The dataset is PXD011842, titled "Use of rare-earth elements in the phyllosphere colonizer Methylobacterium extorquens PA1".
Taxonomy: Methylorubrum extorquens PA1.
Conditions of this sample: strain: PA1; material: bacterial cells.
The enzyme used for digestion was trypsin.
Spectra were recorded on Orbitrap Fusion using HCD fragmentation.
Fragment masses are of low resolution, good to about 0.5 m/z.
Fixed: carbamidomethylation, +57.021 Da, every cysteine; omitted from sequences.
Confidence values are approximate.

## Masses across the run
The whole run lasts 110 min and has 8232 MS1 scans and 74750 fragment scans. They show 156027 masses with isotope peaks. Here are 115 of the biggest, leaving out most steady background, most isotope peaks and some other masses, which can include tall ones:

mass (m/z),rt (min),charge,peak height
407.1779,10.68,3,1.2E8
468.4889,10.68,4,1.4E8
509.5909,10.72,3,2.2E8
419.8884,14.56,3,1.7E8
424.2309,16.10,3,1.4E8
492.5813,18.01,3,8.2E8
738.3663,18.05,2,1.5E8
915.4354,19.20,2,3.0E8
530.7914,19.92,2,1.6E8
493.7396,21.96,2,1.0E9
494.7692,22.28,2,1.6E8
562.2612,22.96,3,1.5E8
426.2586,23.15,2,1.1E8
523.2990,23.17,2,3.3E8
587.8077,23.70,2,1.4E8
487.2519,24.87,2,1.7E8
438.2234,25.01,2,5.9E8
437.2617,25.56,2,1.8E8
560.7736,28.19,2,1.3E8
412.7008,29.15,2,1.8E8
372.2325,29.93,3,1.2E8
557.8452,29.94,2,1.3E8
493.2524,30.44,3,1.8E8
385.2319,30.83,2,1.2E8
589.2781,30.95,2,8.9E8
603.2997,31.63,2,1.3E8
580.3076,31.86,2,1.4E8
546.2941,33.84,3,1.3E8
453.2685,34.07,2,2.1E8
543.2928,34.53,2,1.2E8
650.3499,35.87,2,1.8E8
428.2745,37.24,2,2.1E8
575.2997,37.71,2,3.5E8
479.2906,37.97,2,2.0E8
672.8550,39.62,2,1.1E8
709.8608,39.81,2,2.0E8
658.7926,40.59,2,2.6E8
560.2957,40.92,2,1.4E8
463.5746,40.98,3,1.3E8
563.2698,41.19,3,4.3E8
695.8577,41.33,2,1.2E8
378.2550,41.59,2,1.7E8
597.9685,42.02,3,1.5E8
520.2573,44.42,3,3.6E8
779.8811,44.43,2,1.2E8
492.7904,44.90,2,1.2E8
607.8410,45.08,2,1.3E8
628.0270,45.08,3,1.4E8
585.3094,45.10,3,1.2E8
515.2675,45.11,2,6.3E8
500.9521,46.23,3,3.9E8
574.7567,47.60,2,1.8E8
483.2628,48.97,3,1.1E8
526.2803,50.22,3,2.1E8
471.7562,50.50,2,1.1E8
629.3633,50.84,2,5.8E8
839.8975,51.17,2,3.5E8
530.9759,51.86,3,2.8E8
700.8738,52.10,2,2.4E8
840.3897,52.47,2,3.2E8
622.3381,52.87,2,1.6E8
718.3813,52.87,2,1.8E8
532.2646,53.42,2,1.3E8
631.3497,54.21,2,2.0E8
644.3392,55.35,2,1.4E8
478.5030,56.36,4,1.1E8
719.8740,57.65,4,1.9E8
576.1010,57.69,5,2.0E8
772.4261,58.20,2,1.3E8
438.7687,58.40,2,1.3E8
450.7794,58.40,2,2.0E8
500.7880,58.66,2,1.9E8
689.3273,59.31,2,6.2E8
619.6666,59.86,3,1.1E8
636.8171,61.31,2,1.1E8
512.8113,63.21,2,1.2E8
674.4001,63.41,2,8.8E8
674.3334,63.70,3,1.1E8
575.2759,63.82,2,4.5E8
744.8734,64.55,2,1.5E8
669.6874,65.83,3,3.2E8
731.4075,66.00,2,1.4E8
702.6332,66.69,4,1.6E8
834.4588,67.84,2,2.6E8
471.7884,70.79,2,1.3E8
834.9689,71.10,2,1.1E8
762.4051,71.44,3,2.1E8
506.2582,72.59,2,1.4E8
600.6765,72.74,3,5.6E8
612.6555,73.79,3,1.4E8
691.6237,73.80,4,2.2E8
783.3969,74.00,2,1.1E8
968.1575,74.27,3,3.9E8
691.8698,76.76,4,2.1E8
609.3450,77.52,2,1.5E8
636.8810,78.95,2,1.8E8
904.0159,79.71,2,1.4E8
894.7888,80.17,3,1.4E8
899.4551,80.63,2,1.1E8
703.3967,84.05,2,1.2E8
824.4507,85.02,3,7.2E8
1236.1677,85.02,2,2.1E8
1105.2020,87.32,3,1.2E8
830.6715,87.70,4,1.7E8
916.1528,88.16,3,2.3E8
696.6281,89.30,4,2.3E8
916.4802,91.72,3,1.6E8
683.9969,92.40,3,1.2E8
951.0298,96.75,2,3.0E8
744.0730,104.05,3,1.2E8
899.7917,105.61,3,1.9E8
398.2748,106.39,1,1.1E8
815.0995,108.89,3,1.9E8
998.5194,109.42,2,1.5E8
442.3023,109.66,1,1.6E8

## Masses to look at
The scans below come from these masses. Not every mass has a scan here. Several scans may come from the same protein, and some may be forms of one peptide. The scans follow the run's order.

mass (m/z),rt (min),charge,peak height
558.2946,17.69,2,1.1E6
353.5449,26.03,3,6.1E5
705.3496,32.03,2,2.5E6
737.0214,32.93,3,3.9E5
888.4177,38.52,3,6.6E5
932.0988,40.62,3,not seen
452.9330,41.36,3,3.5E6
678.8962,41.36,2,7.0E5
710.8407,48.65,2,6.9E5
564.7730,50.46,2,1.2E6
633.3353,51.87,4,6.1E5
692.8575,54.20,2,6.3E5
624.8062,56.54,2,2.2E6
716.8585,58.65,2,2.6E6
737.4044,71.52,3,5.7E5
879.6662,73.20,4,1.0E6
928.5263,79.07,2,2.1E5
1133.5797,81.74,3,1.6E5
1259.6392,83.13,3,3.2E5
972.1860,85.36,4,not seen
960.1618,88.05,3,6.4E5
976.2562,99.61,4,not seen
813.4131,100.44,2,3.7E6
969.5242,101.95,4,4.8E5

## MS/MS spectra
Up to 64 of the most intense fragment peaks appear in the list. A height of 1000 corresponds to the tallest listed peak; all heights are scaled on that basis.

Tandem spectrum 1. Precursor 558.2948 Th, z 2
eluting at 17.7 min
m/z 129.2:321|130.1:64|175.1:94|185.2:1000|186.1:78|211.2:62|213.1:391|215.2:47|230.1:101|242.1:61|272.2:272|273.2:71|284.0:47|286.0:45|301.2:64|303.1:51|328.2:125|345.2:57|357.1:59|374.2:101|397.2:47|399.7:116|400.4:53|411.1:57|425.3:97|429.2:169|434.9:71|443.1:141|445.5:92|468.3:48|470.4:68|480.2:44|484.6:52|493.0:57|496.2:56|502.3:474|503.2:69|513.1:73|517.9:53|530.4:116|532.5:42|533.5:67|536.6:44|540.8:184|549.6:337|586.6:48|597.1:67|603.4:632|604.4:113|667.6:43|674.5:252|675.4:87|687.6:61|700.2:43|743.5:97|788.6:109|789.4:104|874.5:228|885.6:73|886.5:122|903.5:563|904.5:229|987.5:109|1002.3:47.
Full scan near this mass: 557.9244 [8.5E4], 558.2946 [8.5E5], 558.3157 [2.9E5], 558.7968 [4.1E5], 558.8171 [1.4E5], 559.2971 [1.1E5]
Peak annotations:
mz,ion
175.1,y1
185.2,a2
213.1,b2
303.1,y2
328.2,b3
357.1,y3-NH3
374.2,y3
425.3,b4-NH3
445.5,y4
496.2,b5-NH3
502.3,y5
503.2,y5 iso1
549.6,precursor-H2O++
603.4,y6
604.4,y6 iso1
674.5,y7
675.4,y7 iso1
788.6,y8
885.6,y9-H2O
886.5,y9-NH3
903.5,y9
904.5,y9 iso1
Plausible peptides:
#1 LVDNATGAAQR (prob. 99%)
From: histidine kinase (Mchl_3068, B7KRH0, Methylorubrum extorquens)

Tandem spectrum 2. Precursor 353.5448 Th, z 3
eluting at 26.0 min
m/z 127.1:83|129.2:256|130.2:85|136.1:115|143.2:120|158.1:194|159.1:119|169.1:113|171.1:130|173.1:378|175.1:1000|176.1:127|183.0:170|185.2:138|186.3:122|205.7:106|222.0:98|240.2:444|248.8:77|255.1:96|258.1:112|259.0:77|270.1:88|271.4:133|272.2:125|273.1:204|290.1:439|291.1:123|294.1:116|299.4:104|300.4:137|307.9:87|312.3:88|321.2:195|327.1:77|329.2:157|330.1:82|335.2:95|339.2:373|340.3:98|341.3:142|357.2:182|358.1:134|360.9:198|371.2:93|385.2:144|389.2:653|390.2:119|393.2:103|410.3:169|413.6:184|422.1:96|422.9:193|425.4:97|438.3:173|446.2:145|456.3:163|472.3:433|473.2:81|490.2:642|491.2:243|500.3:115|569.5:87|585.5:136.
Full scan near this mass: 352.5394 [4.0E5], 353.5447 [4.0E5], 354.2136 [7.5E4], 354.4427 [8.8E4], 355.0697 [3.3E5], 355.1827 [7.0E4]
Peak annotations:
mz,ion
158.1,y1-NH3
175.1,y1
258.1,b2
273.1,y2-NH3
290.1,y2
329.2,a3
339.2,b3-H2O
357.2,b3
371.2,y3-H2O
385.2,b7++
389.2,y3
390.2,y3 iso1
456.3,b4
490.2,y4
491.2,y4 iso1
Plausible peptides:
#1 EKVVLTVDR (prob. 99%)
From: Beta-ketoacyl-[acyl-carrier-protein] synthase III (fabH, A0A1S1P7V4, Methylorubrum extorquens)

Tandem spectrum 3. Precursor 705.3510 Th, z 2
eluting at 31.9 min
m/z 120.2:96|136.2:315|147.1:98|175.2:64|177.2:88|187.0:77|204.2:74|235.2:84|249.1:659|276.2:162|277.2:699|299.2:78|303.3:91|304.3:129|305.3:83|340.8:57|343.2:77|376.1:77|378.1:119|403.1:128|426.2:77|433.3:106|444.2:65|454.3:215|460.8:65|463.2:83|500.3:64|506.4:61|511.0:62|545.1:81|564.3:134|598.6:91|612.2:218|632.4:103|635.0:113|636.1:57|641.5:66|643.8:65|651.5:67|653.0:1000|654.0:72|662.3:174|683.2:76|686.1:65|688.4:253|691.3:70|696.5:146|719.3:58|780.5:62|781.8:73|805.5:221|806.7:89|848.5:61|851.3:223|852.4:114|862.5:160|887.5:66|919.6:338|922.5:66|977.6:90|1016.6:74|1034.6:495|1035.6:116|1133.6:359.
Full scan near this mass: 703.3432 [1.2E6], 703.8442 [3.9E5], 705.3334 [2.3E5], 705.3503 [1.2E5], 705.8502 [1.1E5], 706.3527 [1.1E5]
Peak annotations:
mz,ion
136.2,Imm-Y
147.1,y1
204.2,y2
249.1,a2
277.2,b2
305.3,y3
463.2,y5 or a4
564.3,y6
651.5,y7
696.5,precursor-H2O++
805.5,y9
806.7,y9 iso1
862.5,y10
919.6,y11
1016.6,y12-H2O
1034.6,y12
1035.6,y12 iso1
1133.6,y13
Plausible peptides:
#1 LYVDGGPGSTGTTGK (prob. 99%)
From: Beta-ketoacyl-[acyl-carrier-protein] synthase III (fabH, A0A1S1P7V4, Methylorubrum extorquens)

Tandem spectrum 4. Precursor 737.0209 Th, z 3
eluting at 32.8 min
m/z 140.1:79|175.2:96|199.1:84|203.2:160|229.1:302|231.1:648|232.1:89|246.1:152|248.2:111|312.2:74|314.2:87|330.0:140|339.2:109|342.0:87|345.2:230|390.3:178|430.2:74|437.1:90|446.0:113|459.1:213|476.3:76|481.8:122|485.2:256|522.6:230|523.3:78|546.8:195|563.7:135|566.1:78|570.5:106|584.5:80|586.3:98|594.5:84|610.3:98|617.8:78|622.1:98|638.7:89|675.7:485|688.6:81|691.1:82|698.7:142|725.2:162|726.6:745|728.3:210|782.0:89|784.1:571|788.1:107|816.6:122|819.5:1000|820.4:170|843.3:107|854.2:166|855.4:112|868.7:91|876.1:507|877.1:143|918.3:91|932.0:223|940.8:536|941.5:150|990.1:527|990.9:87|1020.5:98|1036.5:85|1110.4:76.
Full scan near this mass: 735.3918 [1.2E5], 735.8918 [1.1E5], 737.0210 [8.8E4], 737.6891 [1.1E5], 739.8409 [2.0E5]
Peak annotations:
mz,ion
175.2,y1
203.2,a2
231.1,b2
312.2,b3-H2O
314.2,y2-NH3
330.0,b3
430.2,b8++
459.1,b4
523.3,y14+++
546.8,y15+++
563.7,y10++
584.5,y16+++
675.7,y12++
726.6,y13++
784.1,y14++
819.5,y15++
876.1,y16++
940.8,y17++
990.1,y18++
1036.5,y9-H2O
Plausible peptides:
#1 TEVEIADTPQAHEAEAADRR (prob. 99%)
From: histidine kinase (Mchl_3068, B7KRH0, Methylorubrum extorquens)

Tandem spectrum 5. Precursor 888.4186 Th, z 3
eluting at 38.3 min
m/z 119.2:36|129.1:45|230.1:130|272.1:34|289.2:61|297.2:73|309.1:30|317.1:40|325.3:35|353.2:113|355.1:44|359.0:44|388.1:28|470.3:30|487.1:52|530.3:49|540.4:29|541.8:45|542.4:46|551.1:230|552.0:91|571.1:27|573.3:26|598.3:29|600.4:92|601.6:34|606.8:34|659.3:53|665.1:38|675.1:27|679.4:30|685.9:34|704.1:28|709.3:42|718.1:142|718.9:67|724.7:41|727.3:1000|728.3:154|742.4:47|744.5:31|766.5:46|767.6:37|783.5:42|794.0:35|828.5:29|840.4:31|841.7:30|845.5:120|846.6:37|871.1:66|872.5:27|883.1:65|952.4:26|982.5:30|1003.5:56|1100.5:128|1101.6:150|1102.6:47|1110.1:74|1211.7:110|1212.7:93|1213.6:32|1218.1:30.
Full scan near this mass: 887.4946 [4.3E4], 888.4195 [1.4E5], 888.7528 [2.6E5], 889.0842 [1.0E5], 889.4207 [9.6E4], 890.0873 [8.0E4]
Peak annotations:
mz,ion
230.1,b2
289.2,a3
317.1,b3
551.1,y10++
659.3,y5
718.1,y14-H2O++
727.3,y14++
742.4,b7
845.5,y7
846.6,y7 iso1
1003.5,y9
1100.5,y10
1211.7,b12
1212.7,b12 iso1
Plausible peptides:
#1 TQSEPAKPGDEAPPGTPGTGENLCPR (prob. 90%)
From: Chaperone protein DnaJ (Mchl_5172, B7KUZ5, Methylorubrum extorquens)

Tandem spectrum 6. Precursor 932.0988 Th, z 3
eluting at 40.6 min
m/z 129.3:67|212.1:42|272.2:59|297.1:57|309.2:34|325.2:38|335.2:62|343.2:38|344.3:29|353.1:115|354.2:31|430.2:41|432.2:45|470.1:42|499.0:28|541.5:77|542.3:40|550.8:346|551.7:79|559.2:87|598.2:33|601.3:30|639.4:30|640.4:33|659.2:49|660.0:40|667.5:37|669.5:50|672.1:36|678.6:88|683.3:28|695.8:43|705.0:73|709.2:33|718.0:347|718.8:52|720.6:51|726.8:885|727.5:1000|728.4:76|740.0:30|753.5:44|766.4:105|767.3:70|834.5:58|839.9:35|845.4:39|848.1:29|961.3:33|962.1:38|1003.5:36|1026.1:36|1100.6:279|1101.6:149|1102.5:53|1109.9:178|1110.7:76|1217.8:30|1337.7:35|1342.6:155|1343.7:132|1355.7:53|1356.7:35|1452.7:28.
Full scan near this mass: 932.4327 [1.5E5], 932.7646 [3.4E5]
Compared with scan 5, this peptide measures about 131.04 Da heavier. Recurring here: scan 5's y7, y9, y10, y10++ and y14++. Moved by the same mass: that scan's b12 to 1342.6 (b13 here).
Peak annotations:
mz,ion
272.2,y2
343.2,b3-H2O
430.2,b4-H2O
432.2,y3
550.8,y10++
559.2,b5-H2O
601.3,y11++
678.6,y13++
718.0,y14-H2O++
720.6,b14++
726.8,y14++
845.4,y7
848.1,b17++
1003.5,y9
1100.6,y10
1101.6,y10 iso1
1109.9,y22++
1217.8,y24++
1342.6,b13
1343.7,b13 iso1
1355.7,y13
1356.7,y13 iso1
1452.7,y14
Plausible peptides:
#1 MTQSEPAKPGDEAPPGTPGTGENLCPR (prob. 90%)
From: Chaperone protein DnaJ (Mchl_5172, B7KUZ5, Methylorubrum extorquens)

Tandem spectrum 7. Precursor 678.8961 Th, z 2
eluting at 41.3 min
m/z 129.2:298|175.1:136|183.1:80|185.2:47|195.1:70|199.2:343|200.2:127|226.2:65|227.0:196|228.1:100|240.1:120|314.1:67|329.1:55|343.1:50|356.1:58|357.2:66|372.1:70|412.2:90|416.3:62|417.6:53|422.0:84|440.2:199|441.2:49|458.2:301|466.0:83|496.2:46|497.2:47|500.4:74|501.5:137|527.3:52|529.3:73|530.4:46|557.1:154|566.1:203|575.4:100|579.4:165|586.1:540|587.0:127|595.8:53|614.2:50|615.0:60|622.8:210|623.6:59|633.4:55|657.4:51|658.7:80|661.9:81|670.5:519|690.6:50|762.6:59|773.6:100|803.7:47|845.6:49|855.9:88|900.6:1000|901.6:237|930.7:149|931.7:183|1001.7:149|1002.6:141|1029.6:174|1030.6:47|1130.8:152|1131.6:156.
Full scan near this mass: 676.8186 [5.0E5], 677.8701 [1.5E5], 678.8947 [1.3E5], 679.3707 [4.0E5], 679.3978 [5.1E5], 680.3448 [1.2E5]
Peak annotations:
mz,ion
175.1,y1
199.2,a2
227.0,b2
356.1,b3
416.3,y4
466.0,y9++
496.2,b5-H2O
501.5,y10++
529.3,y5
566.1,y11++
622.8,y12++
657.4,y6
930.7,y9
1001.7,y10
1130.8,y11
Plausible peptides:
#1 IIEASADKLGIAR (prob. 99%)
From: Beta-ketoacyl-[acyl-carrier-protein] synthase III (fabH, A0A1S1P7V4, Methylorubrum extorquens)

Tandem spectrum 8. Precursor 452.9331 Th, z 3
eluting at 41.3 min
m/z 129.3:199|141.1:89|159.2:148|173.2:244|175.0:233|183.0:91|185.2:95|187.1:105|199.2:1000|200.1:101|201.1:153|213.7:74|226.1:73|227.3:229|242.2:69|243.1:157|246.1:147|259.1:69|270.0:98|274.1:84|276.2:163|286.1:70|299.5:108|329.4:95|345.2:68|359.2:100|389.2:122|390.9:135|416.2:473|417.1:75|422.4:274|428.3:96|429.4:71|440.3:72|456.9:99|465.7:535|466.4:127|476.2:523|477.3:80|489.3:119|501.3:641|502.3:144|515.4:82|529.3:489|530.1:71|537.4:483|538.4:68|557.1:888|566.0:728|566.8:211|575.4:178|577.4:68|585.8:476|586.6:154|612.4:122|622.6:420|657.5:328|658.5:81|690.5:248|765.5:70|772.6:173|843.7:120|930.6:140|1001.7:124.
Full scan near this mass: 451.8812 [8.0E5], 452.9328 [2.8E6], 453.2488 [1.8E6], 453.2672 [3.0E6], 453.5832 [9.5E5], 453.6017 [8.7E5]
Same neutral mass as scan 7, in a different charge state and at about the same time. Recurring here: that scan's y5, y6, y9, y9++, y10, y10++, y11++ and y12++.
Peak annotations:
mz,ion
175.0,y1
199.2,a2
227.3,b2
246.1,y2
329.4,y6++
359.2,y3
416.2,y4
417.1,y4 iso1
422.4,y8++
465.7,y9++
501.3,y10++
529.3,y5
566.0,y11++
622.6,y12++
657.5,y6
658.5,y6 iso1
772.6,y7
930.6,y9
1001.7,y10
Plausible peptides:
#1 IIEASADKLGIAR (prob. 99%)
From: Beta-ketoacyl-[acyl-carrier-protein] synthase III (fabH, A0A1S1P7V4, Methylorubrum extorquens)

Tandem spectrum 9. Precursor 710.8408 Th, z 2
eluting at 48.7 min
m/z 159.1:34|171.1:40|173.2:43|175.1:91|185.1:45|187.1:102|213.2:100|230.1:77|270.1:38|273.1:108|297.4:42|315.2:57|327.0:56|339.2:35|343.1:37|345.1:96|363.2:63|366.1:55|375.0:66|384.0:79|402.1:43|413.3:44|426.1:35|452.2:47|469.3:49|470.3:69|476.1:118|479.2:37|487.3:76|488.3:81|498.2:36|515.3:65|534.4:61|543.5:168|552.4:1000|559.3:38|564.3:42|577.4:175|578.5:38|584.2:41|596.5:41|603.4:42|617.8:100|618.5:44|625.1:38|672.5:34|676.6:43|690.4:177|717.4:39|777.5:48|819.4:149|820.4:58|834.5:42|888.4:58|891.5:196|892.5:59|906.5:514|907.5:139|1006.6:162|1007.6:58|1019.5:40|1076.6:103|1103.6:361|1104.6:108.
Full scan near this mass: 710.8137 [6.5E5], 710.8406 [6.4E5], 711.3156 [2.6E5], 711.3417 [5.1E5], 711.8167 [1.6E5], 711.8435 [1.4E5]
Peak annotations:
mz,ion
159.1,a2
175.1,y1
187.1,b2
363.2,y3
543.5,y11-H2O++
552.4,y11++
577.4,y5
578.5,y5 iso1
617.8,y12++
777.5,y7
834.5,y8
891.5,y9
892.5,y9 iso1
1006.6,y10
1007.6,y10 iso1
1103.6,y11
1104.6,y11 iso1
Plausible peptides:
#1 DAMPDGGTVTISTR (prob. 99%)
From: histidine kinase (Mchl_3068, B7KRH0, Methylorubrum extorquens)

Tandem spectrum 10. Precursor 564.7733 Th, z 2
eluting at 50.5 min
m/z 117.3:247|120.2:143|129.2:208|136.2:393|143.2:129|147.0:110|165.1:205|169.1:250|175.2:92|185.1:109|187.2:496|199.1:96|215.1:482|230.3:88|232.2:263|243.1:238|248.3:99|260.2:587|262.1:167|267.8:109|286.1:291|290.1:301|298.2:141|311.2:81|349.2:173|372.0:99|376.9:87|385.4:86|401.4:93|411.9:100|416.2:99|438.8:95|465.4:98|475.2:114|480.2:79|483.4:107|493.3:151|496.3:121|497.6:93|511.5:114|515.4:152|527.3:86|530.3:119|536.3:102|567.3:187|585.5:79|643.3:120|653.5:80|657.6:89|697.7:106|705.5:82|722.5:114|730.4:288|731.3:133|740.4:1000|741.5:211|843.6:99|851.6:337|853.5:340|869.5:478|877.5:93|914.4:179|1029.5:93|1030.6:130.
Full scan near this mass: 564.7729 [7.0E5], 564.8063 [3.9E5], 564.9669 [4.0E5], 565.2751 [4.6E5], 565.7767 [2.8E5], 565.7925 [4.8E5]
Peak annotations:
mz,ion
120.2,Imm-F
129.2,y1-H2O
147.0,y1
232.2,a2
248.3,y2
260.2,b2
349.2,y3
496.3,y4
515.4,y8++
643.3,y5
740.4,y6
741.5,y6 iso1
869.5,y7
1029.5,y8
Plausible peptides:
#1 VCEPFFTTK (prob. 99%)
From: histidine kinase (Mchl_3068, B7KRH0, Methylorubrum extorquens)

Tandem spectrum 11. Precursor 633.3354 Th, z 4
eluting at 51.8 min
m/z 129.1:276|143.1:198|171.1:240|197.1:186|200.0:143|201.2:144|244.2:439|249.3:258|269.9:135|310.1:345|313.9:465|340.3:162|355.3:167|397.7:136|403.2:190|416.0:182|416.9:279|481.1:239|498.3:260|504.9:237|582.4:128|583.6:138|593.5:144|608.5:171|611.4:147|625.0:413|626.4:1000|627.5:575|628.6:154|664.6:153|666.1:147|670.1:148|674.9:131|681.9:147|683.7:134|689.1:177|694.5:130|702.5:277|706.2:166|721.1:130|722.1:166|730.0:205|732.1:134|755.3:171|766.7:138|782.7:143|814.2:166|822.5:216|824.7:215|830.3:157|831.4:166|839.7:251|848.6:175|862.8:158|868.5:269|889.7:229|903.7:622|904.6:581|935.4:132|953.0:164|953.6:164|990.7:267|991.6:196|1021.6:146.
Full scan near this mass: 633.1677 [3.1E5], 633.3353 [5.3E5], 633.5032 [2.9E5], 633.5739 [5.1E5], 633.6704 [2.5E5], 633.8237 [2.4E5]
Peak annotations: nothing assigned
Plausible peptides: no peptide assigned

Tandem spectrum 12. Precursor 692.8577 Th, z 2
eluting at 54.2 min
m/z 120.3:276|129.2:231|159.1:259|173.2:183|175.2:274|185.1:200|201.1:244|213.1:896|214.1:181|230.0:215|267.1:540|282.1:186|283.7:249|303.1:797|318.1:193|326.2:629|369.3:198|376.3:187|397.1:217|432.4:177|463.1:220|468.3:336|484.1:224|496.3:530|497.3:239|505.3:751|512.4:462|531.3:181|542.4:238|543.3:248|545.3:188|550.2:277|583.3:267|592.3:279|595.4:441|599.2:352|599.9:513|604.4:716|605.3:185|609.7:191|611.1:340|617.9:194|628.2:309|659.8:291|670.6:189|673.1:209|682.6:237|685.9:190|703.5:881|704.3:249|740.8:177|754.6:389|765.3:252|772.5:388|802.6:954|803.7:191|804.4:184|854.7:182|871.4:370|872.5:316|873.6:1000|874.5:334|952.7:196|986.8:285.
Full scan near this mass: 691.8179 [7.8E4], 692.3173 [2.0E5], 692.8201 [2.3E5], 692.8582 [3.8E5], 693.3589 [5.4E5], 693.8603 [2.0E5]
Peak annotations:
mz,ion
175.2,y1
303.1,y2
505.3,y4
512.4,b5
583.3,b6
599.9,y11++
604.4,y5
605.3,y5 iso1
703.5,y6
802.6,y7
803.7,y7 iso1
873.6,y8
874.5,y8 iso1
Plausible peptides:
#1 ADPDIAVVVSDQR (prob. 99%)
From: histidine kinase (Mchl_3068, B7KRH0, Methylorubrum extorquens)

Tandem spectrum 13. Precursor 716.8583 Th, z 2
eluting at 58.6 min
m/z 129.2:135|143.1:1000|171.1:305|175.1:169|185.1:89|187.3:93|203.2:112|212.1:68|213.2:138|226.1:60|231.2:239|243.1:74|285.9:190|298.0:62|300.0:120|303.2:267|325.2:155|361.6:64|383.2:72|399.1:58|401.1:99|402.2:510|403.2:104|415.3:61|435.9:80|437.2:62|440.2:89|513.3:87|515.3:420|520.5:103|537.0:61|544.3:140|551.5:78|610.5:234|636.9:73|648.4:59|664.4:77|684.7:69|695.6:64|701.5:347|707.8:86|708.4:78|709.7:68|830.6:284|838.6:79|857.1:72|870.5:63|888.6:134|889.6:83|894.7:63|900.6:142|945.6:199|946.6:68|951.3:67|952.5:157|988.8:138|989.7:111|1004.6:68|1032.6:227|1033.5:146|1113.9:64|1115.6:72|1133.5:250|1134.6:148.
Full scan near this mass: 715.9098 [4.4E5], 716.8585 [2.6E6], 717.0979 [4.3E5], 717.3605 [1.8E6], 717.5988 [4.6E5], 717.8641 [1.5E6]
Peak annotations:
mz,ion
143.1,a2
171.1,b2
175.1,y1
300.0,b3
303.2,y2
383.2,b4-H2O
401.1,b4
402.2,y3
403.2,y3 iso1
515.3,y4
701.5,y5
707.8,precursor-H2O++
830.6,y6
945.6,y7
946.6,y7 iso1
1032.6,y8
1033.5,y8 iso1
1115.6,y9-H2O
1133.5,y9
1134.6,y9 iso1
Plausible peptides:
#1 GIETSDEWIVQR (prob. 99%)
From: Beta-ketoacyl-[acyl-carrier-protein] synthase III (fabH, A0A1S1P7V4, Methylorubrum extorquens)

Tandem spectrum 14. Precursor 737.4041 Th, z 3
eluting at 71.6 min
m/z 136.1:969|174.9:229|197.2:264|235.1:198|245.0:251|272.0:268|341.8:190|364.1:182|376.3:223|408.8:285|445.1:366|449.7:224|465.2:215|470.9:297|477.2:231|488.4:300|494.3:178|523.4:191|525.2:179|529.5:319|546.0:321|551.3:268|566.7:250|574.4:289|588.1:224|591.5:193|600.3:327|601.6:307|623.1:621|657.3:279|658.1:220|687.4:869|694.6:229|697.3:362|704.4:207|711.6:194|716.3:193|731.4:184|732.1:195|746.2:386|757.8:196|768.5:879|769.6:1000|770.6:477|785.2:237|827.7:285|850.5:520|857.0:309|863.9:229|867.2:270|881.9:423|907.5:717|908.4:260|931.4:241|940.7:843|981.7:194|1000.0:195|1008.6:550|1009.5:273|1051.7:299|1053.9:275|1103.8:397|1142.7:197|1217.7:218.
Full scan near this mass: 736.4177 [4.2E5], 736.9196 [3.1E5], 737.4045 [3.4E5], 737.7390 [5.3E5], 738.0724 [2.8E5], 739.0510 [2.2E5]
Peak annotations:
mz,ion
136.1,Imm-Y
470.9,b9++
529.5,y4
600.3,y5
687.4,y6
827.7,b8
850.5,y7
907.5,y8
908.4,y8 iso1
931.4,y17++
940.7,b9
1000.0,y18++
1008.6,y9
1009.5,y9 iso1
1103.8,b10
Plausible peptides:
#1 VLHPALPVIYVTGYSAEQPR (prob. 99%)
From: Response regulator (BK022_15040, A0A1S1NZ69, Methylorubrum extorquens)

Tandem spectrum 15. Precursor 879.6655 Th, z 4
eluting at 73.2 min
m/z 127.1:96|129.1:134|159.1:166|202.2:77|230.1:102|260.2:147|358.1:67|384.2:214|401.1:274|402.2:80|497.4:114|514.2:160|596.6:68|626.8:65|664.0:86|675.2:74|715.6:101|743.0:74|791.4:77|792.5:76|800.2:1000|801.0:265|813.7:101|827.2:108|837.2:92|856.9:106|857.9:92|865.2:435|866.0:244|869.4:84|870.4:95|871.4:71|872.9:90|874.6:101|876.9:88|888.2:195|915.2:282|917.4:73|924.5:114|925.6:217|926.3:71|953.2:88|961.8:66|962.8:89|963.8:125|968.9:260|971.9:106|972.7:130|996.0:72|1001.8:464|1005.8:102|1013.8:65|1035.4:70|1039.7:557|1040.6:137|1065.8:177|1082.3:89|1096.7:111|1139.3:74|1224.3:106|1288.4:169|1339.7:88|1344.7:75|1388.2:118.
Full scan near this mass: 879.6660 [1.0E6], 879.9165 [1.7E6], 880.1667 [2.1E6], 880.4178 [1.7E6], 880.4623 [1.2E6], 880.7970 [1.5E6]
Peak annotations: nothing assigned
Plausible peptides: no peptide assigned

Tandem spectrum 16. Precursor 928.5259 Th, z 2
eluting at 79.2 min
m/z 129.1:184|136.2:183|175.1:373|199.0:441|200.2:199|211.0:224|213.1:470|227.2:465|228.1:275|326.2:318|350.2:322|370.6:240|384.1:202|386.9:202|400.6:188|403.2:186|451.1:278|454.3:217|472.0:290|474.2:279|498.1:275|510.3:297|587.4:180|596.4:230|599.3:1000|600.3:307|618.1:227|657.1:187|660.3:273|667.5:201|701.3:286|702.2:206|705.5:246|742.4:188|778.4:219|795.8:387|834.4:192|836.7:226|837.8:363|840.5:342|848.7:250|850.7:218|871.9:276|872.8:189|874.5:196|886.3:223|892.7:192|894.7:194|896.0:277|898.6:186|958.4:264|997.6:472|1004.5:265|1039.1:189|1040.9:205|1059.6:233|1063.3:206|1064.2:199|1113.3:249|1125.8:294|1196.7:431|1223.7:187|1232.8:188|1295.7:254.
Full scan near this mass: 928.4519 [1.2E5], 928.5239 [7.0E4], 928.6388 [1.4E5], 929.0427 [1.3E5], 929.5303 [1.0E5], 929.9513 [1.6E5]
Peak annotations:
mz,ion
136.2,Imm-Y
175.1,y1
228.1,b3
599.3,y5
600.3,y5 iso1
660.3,b7
997.6,y8
1125.8,y9
1196.7,y10
1295.7,y11
Plausible peptides:
#1 GGIIGYVAKPWDPTLLR (prob. 99%)
From: histidine kinase (Mchl_3068, B7KRH0, Methylorubrum extorquens)

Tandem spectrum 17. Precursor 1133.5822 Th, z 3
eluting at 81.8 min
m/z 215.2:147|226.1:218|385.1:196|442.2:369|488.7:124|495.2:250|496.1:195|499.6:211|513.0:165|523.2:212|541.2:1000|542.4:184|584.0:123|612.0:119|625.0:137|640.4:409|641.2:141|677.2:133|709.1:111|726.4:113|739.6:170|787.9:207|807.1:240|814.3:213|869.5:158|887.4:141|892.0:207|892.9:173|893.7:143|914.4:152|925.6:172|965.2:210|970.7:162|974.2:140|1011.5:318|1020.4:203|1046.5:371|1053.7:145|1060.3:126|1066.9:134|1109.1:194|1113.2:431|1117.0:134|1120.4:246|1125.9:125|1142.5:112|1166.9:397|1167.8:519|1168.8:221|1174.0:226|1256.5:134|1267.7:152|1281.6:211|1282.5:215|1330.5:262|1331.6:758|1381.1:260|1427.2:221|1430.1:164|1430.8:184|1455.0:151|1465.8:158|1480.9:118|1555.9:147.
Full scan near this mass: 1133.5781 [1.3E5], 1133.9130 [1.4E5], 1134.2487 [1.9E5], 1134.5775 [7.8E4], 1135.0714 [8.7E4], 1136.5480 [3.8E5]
Peak annotations:
mz,ion
385.1,b4
442.2,b5
523.2,b6-H2O
541.2,b6
542.4,b6 iso1
584.0,y11++
640.4,b7
641.2,b7 iso1
887.4,b17++
925.6,b10
970.7,y9
1066.9,b20++
1117.0,b21++
1166.9,y11
1267.7,y12
1281.6,y23++
1430.1,y26++
Plausible peptides:
#1 [Gln->pyro-Glu]-QSADGVVVVSEPLDKEHATWTPVPDNSVVIAR (prob. 90%)
From: Class II glutamine amidotransferase (KEC54_27845, A0A1P8QMD3, Methylorubrum extorquens)

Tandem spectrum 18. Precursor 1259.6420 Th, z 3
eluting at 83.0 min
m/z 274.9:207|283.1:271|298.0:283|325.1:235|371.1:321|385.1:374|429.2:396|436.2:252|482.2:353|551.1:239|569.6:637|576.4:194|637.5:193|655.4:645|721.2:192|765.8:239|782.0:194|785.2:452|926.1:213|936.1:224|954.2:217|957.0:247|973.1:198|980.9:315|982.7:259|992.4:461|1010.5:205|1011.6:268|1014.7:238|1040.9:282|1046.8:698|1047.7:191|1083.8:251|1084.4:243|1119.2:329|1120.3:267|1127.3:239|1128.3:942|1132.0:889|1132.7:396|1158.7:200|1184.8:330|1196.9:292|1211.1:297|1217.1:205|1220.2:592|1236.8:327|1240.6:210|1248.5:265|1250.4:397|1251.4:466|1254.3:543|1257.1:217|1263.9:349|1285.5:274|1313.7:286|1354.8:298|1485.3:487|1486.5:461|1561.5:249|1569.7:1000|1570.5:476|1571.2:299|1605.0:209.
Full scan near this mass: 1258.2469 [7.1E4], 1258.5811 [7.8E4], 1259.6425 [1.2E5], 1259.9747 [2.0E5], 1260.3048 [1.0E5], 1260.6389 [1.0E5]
Peak annotations: nothing assigned
Plausible peptides: no confident match

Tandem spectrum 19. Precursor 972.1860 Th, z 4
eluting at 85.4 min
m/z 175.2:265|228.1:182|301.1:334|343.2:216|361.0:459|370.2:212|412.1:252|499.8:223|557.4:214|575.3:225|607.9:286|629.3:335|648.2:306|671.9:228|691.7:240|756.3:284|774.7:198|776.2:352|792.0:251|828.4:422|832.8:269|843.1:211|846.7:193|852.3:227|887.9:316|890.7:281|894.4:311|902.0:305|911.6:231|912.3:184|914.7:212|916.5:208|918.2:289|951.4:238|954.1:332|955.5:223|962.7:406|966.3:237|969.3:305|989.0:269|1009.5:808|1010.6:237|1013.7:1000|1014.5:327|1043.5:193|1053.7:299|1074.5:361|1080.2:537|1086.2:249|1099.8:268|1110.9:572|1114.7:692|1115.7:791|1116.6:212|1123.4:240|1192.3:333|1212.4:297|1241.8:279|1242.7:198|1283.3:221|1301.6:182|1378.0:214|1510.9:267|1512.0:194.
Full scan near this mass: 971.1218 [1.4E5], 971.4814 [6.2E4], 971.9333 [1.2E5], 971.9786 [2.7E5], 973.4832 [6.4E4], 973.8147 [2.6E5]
Peak annotations: nothing assigned
Plausible peptides: unassigned

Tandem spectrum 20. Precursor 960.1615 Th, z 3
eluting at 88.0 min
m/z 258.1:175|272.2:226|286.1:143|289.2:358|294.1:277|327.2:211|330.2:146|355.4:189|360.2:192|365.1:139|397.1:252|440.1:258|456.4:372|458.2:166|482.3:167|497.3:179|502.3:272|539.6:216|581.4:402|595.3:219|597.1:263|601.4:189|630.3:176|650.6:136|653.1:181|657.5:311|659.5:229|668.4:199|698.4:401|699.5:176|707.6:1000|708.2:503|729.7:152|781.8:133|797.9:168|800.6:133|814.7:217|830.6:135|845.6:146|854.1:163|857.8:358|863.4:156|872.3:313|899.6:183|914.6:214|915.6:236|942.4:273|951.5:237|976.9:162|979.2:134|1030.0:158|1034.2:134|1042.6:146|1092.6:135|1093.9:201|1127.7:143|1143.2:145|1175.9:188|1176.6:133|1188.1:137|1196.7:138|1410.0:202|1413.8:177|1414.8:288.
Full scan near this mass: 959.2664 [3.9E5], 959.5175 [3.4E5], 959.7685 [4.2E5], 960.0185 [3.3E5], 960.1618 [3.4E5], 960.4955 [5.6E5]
Peak annotations:
mz,ion
272.2,y3-NH3
289.2,y3
360.2,y4
595.3,b6
601.4,y12++
657.5,y7
707.6,y14++
781.8,b16++
830.6,b17-H2O++
857.8,y9
951.5,b10
1413.8,y14
Plausible peptides:
#1 IAPLTVAVADGEQEAPDNETEAALLAAAK (prob. 90%)
From: Amino acid adenylation domain-containing protein (KEC54_22370, A0AAX3WCI5, Methylorubrum extorquens)

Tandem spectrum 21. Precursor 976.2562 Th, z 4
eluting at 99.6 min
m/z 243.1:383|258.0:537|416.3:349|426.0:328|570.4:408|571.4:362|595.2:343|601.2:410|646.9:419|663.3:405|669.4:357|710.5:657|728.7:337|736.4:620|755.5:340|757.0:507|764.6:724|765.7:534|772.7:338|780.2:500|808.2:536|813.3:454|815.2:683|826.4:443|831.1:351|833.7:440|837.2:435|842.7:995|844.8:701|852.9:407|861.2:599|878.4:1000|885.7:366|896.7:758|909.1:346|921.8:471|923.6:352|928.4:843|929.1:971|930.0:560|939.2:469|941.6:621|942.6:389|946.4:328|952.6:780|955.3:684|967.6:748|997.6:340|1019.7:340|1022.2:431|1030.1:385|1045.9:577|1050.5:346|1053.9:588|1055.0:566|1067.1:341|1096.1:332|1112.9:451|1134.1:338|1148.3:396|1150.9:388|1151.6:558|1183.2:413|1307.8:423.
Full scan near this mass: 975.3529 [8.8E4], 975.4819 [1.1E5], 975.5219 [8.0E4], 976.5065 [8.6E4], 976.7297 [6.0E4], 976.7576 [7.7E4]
Peak annotations: nothing assigned
Plausible peptides: no reliable match

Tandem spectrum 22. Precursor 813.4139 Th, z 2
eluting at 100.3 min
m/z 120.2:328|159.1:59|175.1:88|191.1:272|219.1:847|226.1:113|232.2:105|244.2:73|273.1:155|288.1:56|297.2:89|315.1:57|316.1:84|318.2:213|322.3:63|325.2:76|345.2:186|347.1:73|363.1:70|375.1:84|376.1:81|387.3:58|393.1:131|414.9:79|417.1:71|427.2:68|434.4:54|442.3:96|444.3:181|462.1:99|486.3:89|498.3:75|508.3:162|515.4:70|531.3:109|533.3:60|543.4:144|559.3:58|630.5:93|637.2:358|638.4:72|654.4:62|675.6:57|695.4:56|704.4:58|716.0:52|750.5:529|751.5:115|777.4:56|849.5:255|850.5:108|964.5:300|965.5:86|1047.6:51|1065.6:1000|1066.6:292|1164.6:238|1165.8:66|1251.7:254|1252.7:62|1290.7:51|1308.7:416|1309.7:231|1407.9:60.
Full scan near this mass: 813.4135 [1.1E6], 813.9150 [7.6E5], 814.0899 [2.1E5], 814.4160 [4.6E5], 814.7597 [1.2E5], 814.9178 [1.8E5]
Peak annotations:
mz,ion
175.1,y1
191.1,a2
219.1,b2
318.2,b3
322.3,y2
347.1,a4
375.1,b4
434.4,a5
444.3,b5-H2O
462.1,b5
508.3,y4
543.4,b6-H2O
637.2,y5
638.4,y5 iso1
695.4,y13-H2O++
704.4,y13++
750.5,y6
751.5,y6 iso1
777.4,b8
849.5,y7
850.5,y7 iso1
964.5,y8
965.5,y8 iso1
1047.6,y9-H2O
1065.6,y9
1066.6,y9 iso1
1164.6,y10
1165.8,y10 iso1
1251.7,y11
1252.7,y11 iso1
1290.7,y12-H2O
1308.7,y12
1309.7,y12 iso1
1407.9,y13
Plausible peptides:
#1 FAVGSVTDVIEDAFR (prob. 99%)
From: Beta-ketoacyl-[acyl-carrier-protein] synthase III (fabH, A0A1S1P7V4, Methylorubrum extorquens)

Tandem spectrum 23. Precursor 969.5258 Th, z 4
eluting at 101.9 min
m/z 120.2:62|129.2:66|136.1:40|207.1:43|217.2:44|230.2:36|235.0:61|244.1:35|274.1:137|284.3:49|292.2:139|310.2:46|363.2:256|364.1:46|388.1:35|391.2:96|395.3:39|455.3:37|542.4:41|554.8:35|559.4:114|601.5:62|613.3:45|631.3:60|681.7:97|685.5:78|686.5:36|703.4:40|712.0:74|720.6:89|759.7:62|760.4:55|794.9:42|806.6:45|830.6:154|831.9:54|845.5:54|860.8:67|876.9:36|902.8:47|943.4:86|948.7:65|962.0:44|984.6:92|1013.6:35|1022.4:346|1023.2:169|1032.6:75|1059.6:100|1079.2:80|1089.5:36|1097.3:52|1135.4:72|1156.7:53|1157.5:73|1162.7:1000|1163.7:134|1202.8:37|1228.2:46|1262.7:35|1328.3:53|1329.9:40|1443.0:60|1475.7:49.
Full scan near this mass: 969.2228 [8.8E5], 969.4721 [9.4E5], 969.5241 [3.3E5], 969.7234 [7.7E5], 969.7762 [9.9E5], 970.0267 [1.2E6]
Peak annotations:
mz,ion
207.1,a2
217.2,b2-H2O
235.0,b2
274.1,b3-H2O
292.2,b3
363.2,a4
391.2,b4
542.4,y5-NH3
559.4,y5
613.3,y6-NH3
681.7,y19+++
1022.4,y19++
1032.6,y10
1059.6,y30+++
1162.7,y33+++
Plausible peptides:
#1 FSGVPVLLLTGHAEAVQIPEDLPVMTKPFASAELAAR (prob. 90%)
From: histidine kinase (Mchl_3068, B7KRH0, Methylorubrum extorquens)

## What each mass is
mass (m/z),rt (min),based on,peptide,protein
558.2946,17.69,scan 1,LVDNATGAAQR,histidine kinase (B7KRH0)
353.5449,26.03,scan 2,EKVVLTVDR,fabH
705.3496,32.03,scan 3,LYVDGGPGSTGTTGK,fabH
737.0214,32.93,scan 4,TEVEIADTPQAHEAEAADRR,histidine kinase (B7KRH0)
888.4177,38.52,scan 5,TQSEPAKPGDEAPPGTPGTGENLCPR,Chaperone protein DnaJ (B7KUZ5)
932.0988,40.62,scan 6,MTQSEPAKPGDEAPPGTPGTGENLCPR,Chaperone protein DnaJ (B7KUZ5)
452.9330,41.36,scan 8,IIEASADKLGIAR,fabH
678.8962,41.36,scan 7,IIEASADKLGIAR,fabH
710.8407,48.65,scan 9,DAMPDGGTVTISTR,histidine kinase (B7KRH0)
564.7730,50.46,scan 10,VCEPFFTTK,histidine kinase (B7KRH0)
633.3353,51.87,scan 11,not assigned,-
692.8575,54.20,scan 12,ADPDIAVVVSDQR,histidine kinase (B7KRH0)
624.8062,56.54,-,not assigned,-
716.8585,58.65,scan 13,GIETSDEWIVQR,fabH
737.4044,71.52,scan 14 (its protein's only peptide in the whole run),VLHPALPVIYVTGYSAEQPR,Response regulator (A0A1S1NZ69) (rests on one peptide)
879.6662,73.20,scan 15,not assigned,-
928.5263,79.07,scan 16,GGIIGYVAKPWDPTLLR,histidine kinase (B7KRH0)
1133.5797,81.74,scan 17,[Gln->pyro-Glu]-QSADGVVVVSEPLDKEHATWTPVPDNSVVIAR,Class II glutamine amidotransferase (A0A1P8QMD3)
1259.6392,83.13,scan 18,not assigned,-
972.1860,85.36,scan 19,not assigned,-
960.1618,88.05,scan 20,IAPLTVAVADGEQEAPDNETEAALLAAAK,Amino acid adenylation domain-containing protein (A0AAX3WCI5)
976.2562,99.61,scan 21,not assigned,-
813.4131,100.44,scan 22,FAVGSVTDVIEDAFR,fabH
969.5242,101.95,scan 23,FSGVPVLLLTGHAEAVQIPEDLPVMTKPFASAELAAR,histidine kinase (B7KRH0)

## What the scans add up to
- Scans 1, 4, 9, 10, 12, 16 and 23: 7 peptides of histidine kinase (Mchl_3068, B7KRH0, Methylorubrum extorquens). These scans cover residues 44-56, 96-112, 177-196, 300-310, 386-399, 434-442 and 577-613 of its 622 residues.
- Scans 2, 3, 7, 8, 13 and 22: 5 peptides of Beta-ketoacyl-[acyl-carrier-protein] synthase III (fabH, A0A1S1P7V4, Methylorubrum extorquens). These scans cover residues 29-40, 199-213, 224-238 and 259-280 of its 326 residues.
- Scans 5 and 6: 2 peptides of Chaperone protein DnaJ (Mchl_5172, B7KUZ5, Methylorubrum extorquens). These scans cover residues 1-27 of its 55 residues.